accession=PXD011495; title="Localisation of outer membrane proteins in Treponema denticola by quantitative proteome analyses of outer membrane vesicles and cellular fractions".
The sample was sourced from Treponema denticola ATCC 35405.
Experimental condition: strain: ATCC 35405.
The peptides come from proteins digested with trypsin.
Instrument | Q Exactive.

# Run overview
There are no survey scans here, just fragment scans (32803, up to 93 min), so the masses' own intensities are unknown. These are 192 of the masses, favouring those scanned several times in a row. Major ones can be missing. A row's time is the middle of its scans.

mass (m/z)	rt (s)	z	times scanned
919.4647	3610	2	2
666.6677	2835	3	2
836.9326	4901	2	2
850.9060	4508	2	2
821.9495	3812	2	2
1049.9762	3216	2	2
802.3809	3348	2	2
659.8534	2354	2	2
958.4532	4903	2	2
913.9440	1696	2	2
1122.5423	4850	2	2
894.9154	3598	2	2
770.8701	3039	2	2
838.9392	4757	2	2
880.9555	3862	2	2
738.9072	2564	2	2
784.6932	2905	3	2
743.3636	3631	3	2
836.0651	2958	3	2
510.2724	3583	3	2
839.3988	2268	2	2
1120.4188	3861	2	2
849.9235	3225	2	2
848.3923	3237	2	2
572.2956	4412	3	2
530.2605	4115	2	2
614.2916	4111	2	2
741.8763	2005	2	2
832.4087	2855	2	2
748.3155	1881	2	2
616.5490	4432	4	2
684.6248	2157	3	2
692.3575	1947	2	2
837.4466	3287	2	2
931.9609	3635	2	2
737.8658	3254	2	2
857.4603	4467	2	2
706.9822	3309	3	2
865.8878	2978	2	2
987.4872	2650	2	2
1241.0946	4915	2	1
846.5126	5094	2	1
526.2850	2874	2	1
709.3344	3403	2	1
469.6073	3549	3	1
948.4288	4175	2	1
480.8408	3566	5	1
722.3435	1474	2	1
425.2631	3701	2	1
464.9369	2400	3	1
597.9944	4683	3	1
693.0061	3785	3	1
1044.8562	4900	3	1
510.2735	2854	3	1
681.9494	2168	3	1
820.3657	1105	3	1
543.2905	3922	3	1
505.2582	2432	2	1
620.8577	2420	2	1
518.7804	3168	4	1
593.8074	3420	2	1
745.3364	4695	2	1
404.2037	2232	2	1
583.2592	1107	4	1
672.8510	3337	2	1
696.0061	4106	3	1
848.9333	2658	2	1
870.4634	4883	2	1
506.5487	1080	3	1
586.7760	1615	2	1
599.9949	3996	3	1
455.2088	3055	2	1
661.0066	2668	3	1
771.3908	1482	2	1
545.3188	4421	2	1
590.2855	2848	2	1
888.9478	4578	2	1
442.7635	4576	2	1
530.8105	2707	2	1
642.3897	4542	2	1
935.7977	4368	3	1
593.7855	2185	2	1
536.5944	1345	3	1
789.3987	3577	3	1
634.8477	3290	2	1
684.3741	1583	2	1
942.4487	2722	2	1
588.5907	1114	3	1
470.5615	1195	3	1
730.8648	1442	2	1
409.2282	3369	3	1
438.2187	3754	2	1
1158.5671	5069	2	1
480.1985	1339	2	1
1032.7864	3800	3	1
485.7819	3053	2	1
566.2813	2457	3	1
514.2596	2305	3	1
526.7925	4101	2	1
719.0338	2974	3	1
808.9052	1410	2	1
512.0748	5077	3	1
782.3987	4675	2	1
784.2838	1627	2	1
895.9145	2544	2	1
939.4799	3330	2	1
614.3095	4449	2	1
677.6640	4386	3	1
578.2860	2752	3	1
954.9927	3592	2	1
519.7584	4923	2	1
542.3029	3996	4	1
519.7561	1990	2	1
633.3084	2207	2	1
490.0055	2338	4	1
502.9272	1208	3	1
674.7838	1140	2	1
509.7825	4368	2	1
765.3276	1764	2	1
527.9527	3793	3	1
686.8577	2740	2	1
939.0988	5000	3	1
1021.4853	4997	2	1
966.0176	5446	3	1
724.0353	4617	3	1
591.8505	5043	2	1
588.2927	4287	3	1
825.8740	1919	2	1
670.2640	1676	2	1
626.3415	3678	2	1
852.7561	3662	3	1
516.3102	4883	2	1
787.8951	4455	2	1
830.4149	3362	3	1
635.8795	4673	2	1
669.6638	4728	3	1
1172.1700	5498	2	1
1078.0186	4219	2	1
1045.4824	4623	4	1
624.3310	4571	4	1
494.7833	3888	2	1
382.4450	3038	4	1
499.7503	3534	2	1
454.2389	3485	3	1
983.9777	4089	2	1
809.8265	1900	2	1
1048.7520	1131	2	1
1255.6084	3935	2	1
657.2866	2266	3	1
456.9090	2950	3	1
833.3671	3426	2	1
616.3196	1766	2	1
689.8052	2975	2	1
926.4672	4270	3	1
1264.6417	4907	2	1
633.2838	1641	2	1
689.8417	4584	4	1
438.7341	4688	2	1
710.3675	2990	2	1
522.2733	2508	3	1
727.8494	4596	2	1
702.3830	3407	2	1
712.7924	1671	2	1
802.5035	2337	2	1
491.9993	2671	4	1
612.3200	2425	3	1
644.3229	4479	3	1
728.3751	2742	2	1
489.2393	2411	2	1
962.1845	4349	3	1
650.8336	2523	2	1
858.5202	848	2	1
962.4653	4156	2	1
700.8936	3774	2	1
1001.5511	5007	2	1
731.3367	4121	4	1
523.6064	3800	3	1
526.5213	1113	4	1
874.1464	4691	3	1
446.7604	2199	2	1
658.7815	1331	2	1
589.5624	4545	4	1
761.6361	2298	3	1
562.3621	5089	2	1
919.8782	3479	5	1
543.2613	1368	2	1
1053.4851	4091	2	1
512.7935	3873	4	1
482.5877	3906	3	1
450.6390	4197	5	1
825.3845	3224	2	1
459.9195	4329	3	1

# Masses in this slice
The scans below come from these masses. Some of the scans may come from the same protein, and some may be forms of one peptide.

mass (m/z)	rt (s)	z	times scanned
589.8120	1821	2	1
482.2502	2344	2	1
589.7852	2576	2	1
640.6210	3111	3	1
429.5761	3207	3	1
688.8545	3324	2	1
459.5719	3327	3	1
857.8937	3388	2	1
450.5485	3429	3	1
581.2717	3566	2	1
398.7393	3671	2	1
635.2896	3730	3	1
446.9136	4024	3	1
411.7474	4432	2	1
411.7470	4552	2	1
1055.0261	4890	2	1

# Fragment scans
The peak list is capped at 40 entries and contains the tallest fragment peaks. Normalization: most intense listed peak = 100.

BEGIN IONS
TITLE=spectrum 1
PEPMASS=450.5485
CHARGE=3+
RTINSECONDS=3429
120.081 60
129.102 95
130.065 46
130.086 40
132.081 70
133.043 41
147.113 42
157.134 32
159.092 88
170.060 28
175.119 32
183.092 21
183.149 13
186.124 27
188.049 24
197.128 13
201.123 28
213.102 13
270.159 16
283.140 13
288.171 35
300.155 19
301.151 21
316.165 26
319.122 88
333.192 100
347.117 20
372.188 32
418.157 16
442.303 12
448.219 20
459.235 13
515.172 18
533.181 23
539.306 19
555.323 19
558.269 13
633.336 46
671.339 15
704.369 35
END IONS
Ion assignments: 147.11: y1, 333.19: y2, 448.22: y3, 633.34: y5, 704.37: y6, 347.12: b2, 418.16: b3, 533.18: b4, 129.10: y1-H2O, 130.09: y1-NH3, 316.17: y2-NH3, 515.17: b4-H2O, 133.04: a1, 319.12: a2, 186.12: GK internal, 300.16: ADL internal, 301.15: GKD internal, 372.19: AGKD internal, 159.09: immonium W
Top hit: C[Carbamidomethyl]WADLAGKDWK
Conf.: 99%
From: Methionine--tRNA ligase (metG, Q73NT9)

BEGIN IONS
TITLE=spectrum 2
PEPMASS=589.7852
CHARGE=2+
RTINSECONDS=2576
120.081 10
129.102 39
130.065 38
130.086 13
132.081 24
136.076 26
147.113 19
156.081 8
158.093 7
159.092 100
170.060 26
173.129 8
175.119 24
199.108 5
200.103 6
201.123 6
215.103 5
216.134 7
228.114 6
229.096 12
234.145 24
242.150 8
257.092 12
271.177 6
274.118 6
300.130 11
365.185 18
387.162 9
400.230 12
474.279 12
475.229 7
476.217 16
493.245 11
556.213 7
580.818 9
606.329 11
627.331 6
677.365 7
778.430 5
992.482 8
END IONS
Ion assignments: 147.11: y1, 234.15: y2, 365.19: y3, 493.25: y4, 606.33: y5, 677.37: y6, 992.48: y9, 274.12: b2, 129.10: y1-H2O, 130.09: y1-NH3, 216.13: y2-H2O, 475.23: y4-H2O, 476.22: y4-NH3, 556.21: b5-NH3, 229.10: NN internal, 242.15: LQ internal, 300.13: NNA internal, 387.16: SNNA internal, 159.09: immonium W
Top hit: WSNNALQMSK
Conf.: 99%
From: Methionine--tRNA ligase (metG, Q73NT9)

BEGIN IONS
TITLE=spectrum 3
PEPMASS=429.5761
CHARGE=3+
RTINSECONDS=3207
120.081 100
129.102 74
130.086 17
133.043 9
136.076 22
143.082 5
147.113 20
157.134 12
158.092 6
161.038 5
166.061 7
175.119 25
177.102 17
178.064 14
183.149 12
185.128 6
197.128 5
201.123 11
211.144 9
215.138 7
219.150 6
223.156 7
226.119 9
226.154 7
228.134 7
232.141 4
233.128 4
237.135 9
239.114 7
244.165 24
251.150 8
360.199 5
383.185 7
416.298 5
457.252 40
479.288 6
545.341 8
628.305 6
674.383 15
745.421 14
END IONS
Ion assignments: 147.11: y1, 244.17: y2, 129.10: y1-H2O, 130.09: y1-NH3, 226.15: y2-H2O, 136.08: immonium Y
Top hit: STTHLYINLPK
Conf.: 60%
Alternatives: anything else - 40%
From: Methionine--tRNA ligase (metG, Q73NT9), if the peptide is right

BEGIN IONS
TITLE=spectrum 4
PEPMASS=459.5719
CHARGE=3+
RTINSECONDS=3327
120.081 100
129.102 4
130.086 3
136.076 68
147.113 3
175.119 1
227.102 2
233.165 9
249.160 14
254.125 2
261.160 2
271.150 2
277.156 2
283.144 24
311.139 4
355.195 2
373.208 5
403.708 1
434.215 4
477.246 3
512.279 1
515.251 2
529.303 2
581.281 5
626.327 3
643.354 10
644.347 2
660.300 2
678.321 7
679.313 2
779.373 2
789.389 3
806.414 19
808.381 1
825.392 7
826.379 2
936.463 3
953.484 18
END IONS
Ion assignments: 147.11: y1, 373.21: y3, 529.30: y4, 643.35: y5, 806.41: y6, 403.71: y6(2+), 953.48: y7, 477.25: y7(2+), 311.14: b2, 129.10: y1-H2O, 130.09: y1-NH3, 355.20: y3-H2O, 512.28: y4-NH3, 626.33: y5-NH3, 789.39: y6-NH3, 936.46: y7-NH3, 283.14: a2, 227.10: PE internal, 233.17: IF-CO internal, 249.16: YI-CO internal, 261.16: IF internal, 271.15: NR internal, 277.16: YI internal, 434.22: YNR internal, 581.28: FYNR internal, 120.08: immonium F, 136.08: immonium Y
Top hit: FYIFYNRPEK
Conf.: 99%
From: Methionine--tRNA ligase (metG, Q73NT9)

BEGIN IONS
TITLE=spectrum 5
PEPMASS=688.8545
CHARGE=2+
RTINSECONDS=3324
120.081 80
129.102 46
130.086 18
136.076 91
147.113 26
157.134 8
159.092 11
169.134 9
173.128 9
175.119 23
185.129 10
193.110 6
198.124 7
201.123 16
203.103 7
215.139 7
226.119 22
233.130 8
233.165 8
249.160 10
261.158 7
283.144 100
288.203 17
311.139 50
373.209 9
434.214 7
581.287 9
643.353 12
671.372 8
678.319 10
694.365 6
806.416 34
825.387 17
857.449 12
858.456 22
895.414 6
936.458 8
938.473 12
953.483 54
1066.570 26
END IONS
The same neutral mass as scan 4, in a different charge state and at about the same time. The peaks in common include that scan's b2, y1, y3, y5, y6 and y7.
Ion assignments: 147.11: y1, 373.21: y3, 643.35: y5, 806.42: y6, 953.48: y7, 1066.57: y8, 311.14: b2, 129.10: y1-H2O, 130.09: y1-NH3, 936.46: y7-NH3, 283.14: a2, 233.17: IF-CO internal, 261.16: IF internal, 434.21: YNR internal, 581.29: FYNR internal, 120.08: immonium F, 136.08: immonium Y
Top hit: FYIFYNRPEK
Conf.: 99%
From: Methionine--tRNA ligase (metG, Q73NT9)

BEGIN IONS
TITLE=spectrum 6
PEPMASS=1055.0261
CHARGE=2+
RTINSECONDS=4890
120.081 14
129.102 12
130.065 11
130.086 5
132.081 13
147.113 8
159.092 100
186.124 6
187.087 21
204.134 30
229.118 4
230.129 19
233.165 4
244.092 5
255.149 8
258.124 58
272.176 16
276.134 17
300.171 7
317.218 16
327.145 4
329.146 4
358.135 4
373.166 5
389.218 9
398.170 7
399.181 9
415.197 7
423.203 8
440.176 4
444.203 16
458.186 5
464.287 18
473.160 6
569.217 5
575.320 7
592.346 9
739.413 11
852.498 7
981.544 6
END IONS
Ion assignments: 147.11: y1, 204.13: y2, 317.22: y3, 464.29: y4, 592.35: y5, 739.41: y6, 852.50: y7, 981.54: y8, 258.12: b2, 444.20: b3, 129.10: y1-H2O, 130.09: y1-NH3, 186.12: y2-H2O, 575.32: y5-NH3, 230.13: a2, 229.12: LD internal, 244.09: DQ internal, 272.18: WL-CO internal, 276.13: FQ internal, 300.17: WL internal, 329.15: NDV internal, 358.14: DQN internal, 373.17: WW internal, 389.22: LFQ internal, 415.20: WLD internal, 423.20: FQF internal, 458.19: NDVE internal, 473.16: DQND internal, 120.08: immonium F, 159.09: immonium W
Top hit: AWWLDQNDVELFQFIGK
Conf.: 99%
From: Methionine--tRNA ligase (metG, Q73NT9)

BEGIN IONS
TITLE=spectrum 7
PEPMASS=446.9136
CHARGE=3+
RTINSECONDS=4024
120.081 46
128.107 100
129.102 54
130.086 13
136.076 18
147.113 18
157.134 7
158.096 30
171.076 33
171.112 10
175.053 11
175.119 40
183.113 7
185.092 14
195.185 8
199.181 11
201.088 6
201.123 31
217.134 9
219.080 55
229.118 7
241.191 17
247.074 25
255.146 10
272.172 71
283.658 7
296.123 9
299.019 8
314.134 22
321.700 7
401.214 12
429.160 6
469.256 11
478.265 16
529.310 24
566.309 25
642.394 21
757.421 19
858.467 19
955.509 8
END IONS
Ion assignments: 175.12: y1, 272.17: y2, 401.21: y3, 529.31: y4, 642.39: y5, 321.70: y5(2+), 757.42: y6, 858.47: y7, 478.27: y8(2+), 255.15: y2-NH3, 469.26: y8-H2O(2+), 128.11: a1, 241.19: a2, 201.12: LD-CO internal, 229.12: LD internal, 296.12: DPT-H2O internal, 314.13: DPT internal, 429.16: DPTD internal
Top hit: [Acetyl]-LLDPTDLKEPR
Conf.: 90%
From: Methionine--tRNA ligase (metG, Q73NT9)

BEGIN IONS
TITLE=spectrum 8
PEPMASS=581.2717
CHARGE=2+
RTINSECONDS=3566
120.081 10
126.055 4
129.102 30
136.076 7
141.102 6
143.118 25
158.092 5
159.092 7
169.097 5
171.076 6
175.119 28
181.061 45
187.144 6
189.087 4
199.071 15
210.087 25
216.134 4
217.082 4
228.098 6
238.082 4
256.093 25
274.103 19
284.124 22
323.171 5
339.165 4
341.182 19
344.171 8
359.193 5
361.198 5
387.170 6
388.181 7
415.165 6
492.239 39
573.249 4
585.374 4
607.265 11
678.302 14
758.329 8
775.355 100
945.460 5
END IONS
Ion assignments: 175.12: y1, 361.20: y2, 492.24: y3, 607.27: y4, 678.30: y5, 775.36: y6, 388.18: y6(2+), 945.46: y8, 217.08: b2, 274.10: b3, 158.09: y1-NH3, 344.17: y2-NH3, 758.33: y6-NH3, 199.07: b2-H2O, 256.09: b3-H2O, 189.09: a2, 141.10: PA-CO internal, 169.10: PA internal, 284.12: PAD internal, 415.17: PADM internal, 159.09: immonium W
Top hit: ESGIPADMWR
Conf.: 99%
From: Methionine--tRNA ligase (metG, Q73NT9)

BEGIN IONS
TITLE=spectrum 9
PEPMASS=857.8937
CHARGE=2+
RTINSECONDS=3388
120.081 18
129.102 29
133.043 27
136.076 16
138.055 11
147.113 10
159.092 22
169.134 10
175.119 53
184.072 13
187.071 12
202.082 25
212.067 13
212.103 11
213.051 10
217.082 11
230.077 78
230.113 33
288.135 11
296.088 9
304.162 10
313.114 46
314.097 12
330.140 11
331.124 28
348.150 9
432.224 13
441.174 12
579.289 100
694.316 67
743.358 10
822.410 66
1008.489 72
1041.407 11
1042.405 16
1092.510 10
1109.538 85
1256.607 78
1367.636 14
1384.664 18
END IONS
Ion assignments: 175.12: y1, 304.16: y2, 432.22: y3, 579.29: y4, 694.32: y5, 822.41: y6, 1008.49: y7, 1109.54: y8, 1256.61: y9, 1384.66: y10, 743.36: y11(2+), 230.08: b2, 331.12: b3, 1092.51: y8-NH3, 1367.64: y10-NH3, 212.07: b2-H2O, 213.05: b2-NH3, 313.11: b3-H2O, 314.10: b3-NH3, 441.17: b4-H2O, 202.08: a2, 212.10: TQ-H2O internal, 217.08: DT internal, 230.11: TQ internal, 288.14: TW internal, 120.08: immonium F, 159.09: immonium W
Top hit: NDTQFTWKDFQER
Conf.: 99%
From: Methionine--tRNA ligase (metG, Q73NT9)

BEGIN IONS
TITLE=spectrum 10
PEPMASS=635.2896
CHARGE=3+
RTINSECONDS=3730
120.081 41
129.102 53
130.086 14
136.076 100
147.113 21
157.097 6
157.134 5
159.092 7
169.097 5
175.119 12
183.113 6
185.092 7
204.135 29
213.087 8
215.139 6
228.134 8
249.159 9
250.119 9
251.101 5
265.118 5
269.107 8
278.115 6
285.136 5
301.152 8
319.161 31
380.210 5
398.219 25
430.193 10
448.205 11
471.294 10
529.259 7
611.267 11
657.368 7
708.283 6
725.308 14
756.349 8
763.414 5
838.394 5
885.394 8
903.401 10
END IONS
Ion assignments: 147.11: y1, 204.14: y2, 319.16: y3, 448.21: y4, 611.27: y5, 725.31: y6, 838.39: y7, 398.22: b3, 529.26: b4, 903.40: b8, 129.10: y1-H2O, 130.09: y1-NH3, 301.15: y3-H2O, 430.19: y4-H2O, 708.28: y6-NH3, 380.21: b3-H2O, 756.35: b7-H2O, 885.39: b8-H2O, 228.13: LN internal, 250.12: NY-CO internal, 269.11: HM internal, 278.12: NY internal, 285.14: FH internal, 120.08: immonium F, 136.08: immonium Y
Top hit: LFHMSGTEYLNYEN[Deamidated]GK
Conf.: 99%
From: Methionine--tRNA ligase (metG, Q73NT9)

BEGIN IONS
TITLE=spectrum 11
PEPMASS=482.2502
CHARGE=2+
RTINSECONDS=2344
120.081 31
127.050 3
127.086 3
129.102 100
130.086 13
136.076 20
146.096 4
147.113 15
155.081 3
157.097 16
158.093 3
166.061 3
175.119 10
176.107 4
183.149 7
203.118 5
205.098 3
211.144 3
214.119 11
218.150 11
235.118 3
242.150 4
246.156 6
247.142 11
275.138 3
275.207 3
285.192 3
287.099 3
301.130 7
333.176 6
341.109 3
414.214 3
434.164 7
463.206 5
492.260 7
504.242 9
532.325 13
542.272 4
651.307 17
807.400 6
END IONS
Ion assignments: 147.11: y1, 218.15: y2, 333.18: y3, 504.24: y5, 651.31: y6, 807.40: y8, 157.10: b2, 214.12: b3, 130.09: y1-NH3, 129.10: a2, 205.10: FG internal, 247.14: VF internal, 287.10: GND internal, 434.16: FGND internal, 120.08: immonium F
Top hit: GVGVFGNDAK
Conf.: 99%
From: Methionine--tRNA ligase (metG, Q73NT9)

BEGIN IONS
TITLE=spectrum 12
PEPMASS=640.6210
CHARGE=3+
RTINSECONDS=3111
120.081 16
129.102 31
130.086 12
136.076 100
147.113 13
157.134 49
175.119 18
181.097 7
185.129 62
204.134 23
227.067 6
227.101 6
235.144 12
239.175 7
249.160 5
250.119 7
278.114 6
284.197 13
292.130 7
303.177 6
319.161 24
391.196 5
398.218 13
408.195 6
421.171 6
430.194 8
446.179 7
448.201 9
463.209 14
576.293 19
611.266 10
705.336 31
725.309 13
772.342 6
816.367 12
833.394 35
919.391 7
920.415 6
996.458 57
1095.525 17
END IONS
Relative to scan 10, this peptide measures about 15.99 Da heavier. Shared peaks include that scan's b3, y1, y2, y3, y4, y5 and y6. Shifted by that mass: scan 10's b8 to 919.39.
Ion assignments: 147.11: y1, 204.13: y2, 319.16: y3, 448.20: y4, 611.27: y5, 725.31: y6, 398.22: b3, 919.39: b8, 129.10: y1-H2O, 130.09: y1-NH3, 430.19: y4-H2O, 772.34: b7-H2O, 391.20: YLN internal, 120.08: immonium F, 136.08: immonium Y
Top hit: LFHM[Oxidation]SGTEYLNYEN[Deamidated]GK
Conf.: 99%
From: Methionine--tRNA ligase (metG, Q73NT9)

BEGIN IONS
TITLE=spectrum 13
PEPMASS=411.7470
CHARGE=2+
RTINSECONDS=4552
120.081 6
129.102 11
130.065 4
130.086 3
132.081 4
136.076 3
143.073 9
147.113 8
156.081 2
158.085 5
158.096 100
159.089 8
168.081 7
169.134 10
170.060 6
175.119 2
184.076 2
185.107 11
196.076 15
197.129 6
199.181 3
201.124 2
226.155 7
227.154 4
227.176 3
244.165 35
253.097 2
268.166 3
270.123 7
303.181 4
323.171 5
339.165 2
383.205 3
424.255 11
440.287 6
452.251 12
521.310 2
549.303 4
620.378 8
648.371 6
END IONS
Ion assignments: 147.11: y1, 244.17: y2, 440.29: y4, 270.12: b2, 383.21: b3, 129.10: y1-H2O, 130.09: y1-NH3, 226.16: y2-H2O, 185.11: a1, 268.17: GIP internal, 159.09: immonium W
Top hit: [Delta:H(2)C(2)]-WGIPVPK
Conf.: 80%
Alternatives: anything else - 20%
From: Methionine--tRNA ligase (metG, Q73NT9), if the peptide is right

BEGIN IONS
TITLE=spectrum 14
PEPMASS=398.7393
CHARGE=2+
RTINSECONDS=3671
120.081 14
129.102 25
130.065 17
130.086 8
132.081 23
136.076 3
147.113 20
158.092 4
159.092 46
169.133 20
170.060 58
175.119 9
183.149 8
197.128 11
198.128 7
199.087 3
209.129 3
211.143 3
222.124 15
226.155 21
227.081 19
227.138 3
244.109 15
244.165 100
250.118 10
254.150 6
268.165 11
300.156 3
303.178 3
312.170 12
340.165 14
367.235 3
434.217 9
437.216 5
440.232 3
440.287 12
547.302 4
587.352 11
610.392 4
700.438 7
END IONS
Ion assignments: 147.11: y1, 244.17: y2, 440.29: y4, 610.39: y6, 244.11: b2, 129.10: y1-H2O, 130.09: y1-NH3, 226.16: y2-H2O, 227.14: y2-NH3, 268.17: GIP internal, 367.24: GIPV internal, 159.09: immonium W
Top hit: WGIPVPK
Conf.: 99%
From: Methionine--tRNA ligase (metG, Q73NT9)

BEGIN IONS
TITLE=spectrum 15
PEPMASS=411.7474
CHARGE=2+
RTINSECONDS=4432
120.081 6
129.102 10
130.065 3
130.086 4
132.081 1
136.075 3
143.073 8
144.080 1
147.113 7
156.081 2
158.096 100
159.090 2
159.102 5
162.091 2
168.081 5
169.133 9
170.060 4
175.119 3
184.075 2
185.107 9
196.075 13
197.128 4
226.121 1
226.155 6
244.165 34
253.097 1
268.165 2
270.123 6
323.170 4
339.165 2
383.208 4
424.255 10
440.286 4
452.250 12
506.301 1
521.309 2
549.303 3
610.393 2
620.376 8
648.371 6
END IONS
Relative to scan 14, this peptide measures about 26.02 Da heavier. Recurring here: scan 14's y1, y2, y4 and y6. Moved by the same mass: that scan's b2 to 270.12.
Ion assignments: 147.11: y1, 244.17: y2, 440.29: y4, 610.39: y6, 270.12: b2, 383.21: b3, 129.10: y1-H2O, 130.09: y1-NH3, 226.16: y2-H2O, 185.11: a1, 268.17: GIP internal, 159.09: immonium W
Top hit: [Delta:H(2)C(2)]-WGIPVPK
Conf.: 80%
Alternatives: anything else - 20%
From: Methionine--tRNA ligase (metG, Q73NT9), if the peptide is right

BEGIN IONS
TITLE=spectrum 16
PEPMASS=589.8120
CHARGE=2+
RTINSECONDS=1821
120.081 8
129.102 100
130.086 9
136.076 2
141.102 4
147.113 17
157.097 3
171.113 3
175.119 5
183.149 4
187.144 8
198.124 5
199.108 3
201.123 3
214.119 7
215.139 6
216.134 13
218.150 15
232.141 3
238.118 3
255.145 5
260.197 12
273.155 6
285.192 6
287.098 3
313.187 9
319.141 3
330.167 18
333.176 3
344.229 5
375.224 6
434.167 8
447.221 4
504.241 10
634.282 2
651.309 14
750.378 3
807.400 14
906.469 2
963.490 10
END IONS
Relative to scan 11, the neutral mass is about 215.12 Da heavier. Shared peaks include scan 11's y1, y2, y3, y5, y6 and y8.
Ion assignments: 147.11: y1, 218.15: y2, 333.18: y3, 447.22: y4, 504.24: y5, 651.31: y6, 750.38: y7, 807.40: y8, 906.47: y9, 963.49: y10, 216.13: b2, 273.16: b3, 129.10: y1-H2O, 130.09: y1-NH3, 201.12: y2-NH3, 634.28: y6-NH3, 198.12: b2-H2O, 199.11: b2-NH3, 255.15: b3-H2O, 214.12: GVG internal, 285.19: KGV internal, 287.10: GND internal, 313.19: GVGV internal, 319.14: FGN internal, 434.17: FGND internal, 120.08: immonium F
Top hit: SKGVGVFGNDAK
Conf.: 99%
From: Methionine--tRNA ligase (metG, Q73NT9)

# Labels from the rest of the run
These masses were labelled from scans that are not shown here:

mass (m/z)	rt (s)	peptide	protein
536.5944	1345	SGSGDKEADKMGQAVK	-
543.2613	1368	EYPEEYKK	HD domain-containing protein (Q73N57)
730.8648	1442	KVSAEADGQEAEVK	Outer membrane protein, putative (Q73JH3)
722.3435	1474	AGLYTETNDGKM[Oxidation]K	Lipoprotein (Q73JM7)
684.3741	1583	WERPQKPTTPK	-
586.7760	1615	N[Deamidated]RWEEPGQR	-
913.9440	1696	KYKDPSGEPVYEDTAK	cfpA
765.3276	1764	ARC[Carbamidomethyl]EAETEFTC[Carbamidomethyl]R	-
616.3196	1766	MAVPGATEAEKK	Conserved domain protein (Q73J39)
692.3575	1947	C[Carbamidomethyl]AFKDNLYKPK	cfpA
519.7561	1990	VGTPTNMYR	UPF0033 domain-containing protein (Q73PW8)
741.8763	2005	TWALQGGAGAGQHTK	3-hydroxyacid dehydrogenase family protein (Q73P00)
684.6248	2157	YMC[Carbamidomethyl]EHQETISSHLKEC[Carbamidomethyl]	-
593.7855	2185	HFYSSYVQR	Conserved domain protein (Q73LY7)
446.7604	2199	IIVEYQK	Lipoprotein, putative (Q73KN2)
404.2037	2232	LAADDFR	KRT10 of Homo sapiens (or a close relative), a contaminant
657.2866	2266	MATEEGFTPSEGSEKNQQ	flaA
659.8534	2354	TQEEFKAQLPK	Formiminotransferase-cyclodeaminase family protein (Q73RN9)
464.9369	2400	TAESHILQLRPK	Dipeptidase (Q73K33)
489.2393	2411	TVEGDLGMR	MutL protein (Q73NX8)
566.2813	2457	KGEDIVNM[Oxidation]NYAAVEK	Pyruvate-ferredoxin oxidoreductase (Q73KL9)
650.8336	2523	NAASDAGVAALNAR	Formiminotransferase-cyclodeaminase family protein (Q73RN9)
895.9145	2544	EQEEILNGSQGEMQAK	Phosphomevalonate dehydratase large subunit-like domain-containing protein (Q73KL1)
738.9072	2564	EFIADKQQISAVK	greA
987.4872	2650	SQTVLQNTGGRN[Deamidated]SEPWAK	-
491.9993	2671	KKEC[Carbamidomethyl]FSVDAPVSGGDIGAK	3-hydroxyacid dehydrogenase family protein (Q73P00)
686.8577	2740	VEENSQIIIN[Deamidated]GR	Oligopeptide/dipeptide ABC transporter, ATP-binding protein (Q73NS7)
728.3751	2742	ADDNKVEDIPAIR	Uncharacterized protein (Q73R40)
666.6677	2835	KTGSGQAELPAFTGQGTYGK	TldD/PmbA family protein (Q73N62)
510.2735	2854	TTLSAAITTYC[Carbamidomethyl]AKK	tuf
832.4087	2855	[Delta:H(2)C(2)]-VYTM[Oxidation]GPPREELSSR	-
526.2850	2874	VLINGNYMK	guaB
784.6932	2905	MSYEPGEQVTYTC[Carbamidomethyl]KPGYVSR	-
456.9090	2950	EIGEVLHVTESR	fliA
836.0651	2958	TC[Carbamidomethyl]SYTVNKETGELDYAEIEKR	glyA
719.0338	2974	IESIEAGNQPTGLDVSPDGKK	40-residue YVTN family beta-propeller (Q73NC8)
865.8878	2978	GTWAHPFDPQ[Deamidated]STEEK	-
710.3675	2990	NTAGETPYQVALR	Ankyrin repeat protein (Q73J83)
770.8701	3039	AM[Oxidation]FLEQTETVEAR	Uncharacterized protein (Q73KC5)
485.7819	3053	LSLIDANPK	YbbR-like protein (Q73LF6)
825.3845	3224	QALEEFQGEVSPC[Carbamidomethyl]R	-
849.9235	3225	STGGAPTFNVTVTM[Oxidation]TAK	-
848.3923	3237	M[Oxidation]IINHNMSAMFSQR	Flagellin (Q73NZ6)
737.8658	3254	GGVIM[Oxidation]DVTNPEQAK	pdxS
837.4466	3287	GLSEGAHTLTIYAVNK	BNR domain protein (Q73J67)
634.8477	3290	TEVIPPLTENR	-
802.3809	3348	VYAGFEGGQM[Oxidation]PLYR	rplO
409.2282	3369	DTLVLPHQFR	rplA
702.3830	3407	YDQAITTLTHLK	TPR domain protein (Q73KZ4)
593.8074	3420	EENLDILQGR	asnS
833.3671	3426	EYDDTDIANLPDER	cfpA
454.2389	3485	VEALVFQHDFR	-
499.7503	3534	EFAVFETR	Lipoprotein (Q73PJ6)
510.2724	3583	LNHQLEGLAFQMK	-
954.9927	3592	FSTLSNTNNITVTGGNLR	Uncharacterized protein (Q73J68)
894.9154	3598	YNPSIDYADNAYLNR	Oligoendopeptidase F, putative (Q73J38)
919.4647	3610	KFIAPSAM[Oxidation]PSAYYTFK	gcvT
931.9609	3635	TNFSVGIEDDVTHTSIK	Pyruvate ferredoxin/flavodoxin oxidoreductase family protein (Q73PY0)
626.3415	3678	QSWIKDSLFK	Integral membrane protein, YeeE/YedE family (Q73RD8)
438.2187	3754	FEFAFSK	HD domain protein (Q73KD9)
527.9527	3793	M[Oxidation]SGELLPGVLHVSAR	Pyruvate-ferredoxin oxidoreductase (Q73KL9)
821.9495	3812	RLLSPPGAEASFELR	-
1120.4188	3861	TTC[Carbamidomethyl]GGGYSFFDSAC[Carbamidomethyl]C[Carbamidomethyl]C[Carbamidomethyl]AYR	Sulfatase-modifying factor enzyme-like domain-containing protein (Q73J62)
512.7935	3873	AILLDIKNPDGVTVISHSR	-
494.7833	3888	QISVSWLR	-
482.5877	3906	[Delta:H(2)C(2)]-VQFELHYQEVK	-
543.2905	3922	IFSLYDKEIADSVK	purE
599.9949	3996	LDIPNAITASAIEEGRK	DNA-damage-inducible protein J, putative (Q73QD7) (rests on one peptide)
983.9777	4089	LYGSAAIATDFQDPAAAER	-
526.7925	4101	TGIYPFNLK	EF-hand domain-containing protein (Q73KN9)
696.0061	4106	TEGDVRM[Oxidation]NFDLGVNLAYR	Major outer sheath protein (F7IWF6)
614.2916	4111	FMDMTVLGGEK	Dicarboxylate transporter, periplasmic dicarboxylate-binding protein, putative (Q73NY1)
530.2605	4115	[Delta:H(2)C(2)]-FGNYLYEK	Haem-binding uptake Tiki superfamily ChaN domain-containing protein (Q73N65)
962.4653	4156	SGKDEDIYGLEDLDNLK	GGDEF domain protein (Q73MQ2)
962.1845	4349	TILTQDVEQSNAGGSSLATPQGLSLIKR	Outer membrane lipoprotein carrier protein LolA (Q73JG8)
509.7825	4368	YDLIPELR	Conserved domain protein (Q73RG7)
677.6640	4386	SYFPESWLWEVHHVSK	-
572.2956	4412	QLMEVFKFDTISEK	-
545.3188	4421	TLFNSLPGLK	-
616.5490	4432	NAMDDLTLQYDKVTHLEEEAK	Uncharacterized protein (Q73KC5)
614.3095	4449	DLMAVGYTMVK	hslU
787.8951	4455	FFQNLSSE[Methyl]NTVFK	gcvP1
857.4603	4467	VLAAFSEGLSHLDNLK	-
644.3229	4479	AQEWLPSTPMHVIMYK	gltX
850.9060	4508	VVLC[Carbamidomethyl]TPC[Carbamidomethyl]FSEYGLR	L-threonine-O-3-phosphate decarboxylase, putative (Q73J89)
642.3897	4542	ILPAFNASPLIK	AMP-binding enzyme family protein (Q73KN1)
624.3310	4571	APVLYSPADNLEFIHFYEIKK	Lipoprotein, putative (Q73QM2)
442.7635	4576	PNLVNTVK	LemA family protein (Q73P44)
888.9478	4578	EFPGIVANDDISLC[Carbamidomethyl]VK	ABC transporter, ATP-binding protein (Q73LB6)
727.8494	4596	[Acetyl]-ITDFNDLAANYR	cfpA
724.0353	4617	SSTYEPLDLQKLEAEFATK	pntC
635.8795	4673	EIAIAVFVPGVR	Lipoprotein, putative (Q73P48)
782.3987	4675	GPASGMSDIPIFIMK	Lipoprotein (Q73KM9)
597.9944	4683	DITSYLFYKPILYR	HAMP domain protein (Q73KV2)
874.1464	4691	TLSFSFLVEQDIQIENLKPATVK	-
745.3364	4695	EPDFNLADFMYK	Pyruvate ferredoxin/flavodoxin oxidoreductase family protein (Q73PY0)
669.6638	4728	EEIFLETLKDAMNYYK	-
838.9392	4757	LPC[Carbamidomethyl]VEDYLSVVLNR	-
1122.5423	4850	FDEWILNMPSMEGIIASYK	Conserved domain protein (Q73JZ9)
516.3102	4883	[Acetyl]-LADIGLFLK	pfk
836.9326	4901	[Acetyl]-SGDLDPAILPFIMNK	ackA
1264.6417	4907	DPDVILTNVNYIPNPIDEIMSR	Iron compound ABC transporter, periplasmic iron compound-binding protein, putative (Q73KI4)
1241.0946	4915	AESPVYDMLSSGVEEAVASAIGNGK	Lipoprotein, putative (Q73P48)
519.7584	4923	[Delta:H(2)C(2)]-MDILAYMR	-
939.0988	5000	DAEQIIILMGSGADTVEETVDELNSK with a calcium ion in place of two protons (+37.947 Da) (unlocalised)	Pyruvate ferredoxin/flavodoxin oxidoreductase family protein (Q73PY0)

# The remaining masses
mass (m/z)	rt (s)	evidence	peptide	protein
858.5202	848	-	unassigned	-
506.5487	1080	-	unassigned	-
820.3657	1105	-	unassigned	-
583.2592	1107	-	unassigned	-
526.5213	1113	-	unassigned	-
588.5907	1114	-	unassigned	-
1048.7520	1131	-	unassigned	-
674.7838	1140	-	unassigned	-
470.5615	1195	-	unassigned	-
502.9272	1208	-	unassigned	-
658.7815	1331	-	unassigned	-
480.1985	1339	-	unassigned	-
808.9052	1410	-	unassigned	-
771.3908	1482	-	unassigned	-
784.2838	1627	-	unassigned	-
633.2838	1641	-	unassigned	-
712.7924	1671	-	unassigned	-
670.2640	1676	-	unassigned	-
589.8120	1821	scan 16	SKGVGVFGNDAK	metG
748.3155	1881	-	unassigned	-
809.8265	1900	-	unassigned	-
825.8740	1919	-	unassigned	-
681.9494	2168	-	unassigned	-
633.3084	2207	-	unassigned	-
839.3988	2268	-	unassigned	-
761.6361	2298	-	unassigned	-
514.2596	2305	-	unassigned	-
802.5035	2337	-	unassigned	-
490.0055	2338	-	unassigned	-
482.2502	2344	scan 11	GVGVFGNDAK	metG
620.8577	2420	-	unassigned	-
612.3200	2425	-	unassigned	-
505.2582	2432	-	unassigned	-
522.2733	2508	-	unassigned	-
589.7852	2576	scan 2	WSNNALQMSK	metG
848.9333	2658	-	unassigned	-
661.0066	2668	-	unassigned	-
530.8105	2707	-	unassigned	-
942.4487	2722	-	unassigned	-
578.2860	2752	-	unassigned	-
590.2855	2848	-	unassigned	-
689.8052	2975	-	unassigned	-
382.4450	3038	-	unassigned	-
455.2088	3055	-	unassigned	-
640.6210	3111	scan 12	LFHM[Oxidation]SGTEYLNYEN[Deamidated]GK	metG
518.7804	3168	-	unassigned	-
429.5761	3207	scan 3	STTHLYINLPK (uncertain)	metG, if the peptide is right
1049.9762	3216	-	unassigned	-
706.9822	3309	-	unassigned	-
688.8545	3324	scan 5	FYIFYNRPEK	metG
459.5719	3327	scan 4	FYIFYNRPEK	metG
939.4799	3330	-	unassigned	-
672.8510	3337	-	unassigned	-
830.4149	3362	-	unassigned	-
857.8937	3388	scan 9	NDTQFTWKDFQER	metG
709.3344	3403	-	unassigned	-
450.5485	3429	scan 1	C[Carbamidomethyl]WADLAGKDWK	metG
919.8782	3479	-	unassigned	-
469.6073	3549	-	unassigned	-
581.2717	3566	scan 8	ESGIPADMWR	metG
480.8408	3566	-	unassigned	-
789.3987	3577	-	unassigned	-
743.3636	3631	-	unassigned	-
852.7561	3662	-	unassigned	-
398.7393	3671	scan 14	WGIPVPK	metG
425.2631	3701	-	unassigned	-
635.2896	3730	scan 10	LFHMSGTEYLNYEN[Deamidated]GK	metG
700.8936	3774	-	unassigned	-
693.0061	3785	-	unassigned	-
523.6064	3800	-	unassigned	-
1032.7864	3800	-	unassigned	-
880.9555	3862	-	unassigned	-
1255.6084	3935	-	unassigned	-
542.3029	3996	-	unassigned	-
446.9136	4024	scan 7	[Acetyl]-LLDPTDLKEPR	metG
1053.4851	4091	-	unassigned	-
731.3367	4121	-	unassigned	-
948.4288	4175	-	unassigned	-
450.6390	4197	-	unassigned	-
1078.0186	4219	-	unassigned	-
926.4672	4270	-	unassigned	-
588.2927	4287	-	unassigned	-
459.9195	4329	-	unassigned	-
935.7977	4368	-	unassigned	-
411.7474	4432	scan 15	[Delta:H(2)C(2)]-WGIPVPK (uncertain)	metG, if the peptide is right
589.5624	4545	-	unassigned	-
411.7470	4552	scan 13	[Delta:H(2)C(2)]-WGIPVPK (uncertain)	metG, if the peptide is right
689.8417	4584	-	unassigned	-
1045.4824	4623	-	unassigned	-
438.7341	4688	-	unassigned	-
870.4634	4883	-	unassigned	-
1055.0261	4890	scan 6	AWWLDQNDVELFQFIGK	metG
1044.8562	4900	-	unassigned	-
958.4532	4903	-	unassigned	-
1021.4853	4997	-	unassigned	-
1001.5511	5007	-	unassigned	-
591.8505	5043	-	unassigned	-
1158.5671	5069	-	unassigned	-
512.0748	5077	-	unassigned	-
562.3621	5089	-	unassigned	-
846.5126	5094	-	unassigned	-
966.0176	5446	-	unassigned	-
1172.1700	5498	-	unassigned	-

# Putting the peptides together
- Scans 1, 2, 4, 5, 6, 7, 8, 9, 10, 11, 12, 14 and 16: 11 peptides of Methionine--tRNA ligase (metG, Q73NT9). These scans cover residues 161-171, 211-220, 238-244, 268-295, 319-334 and 338-382 of its 793 residues. Scans 3, 13 and 15 may belong here too.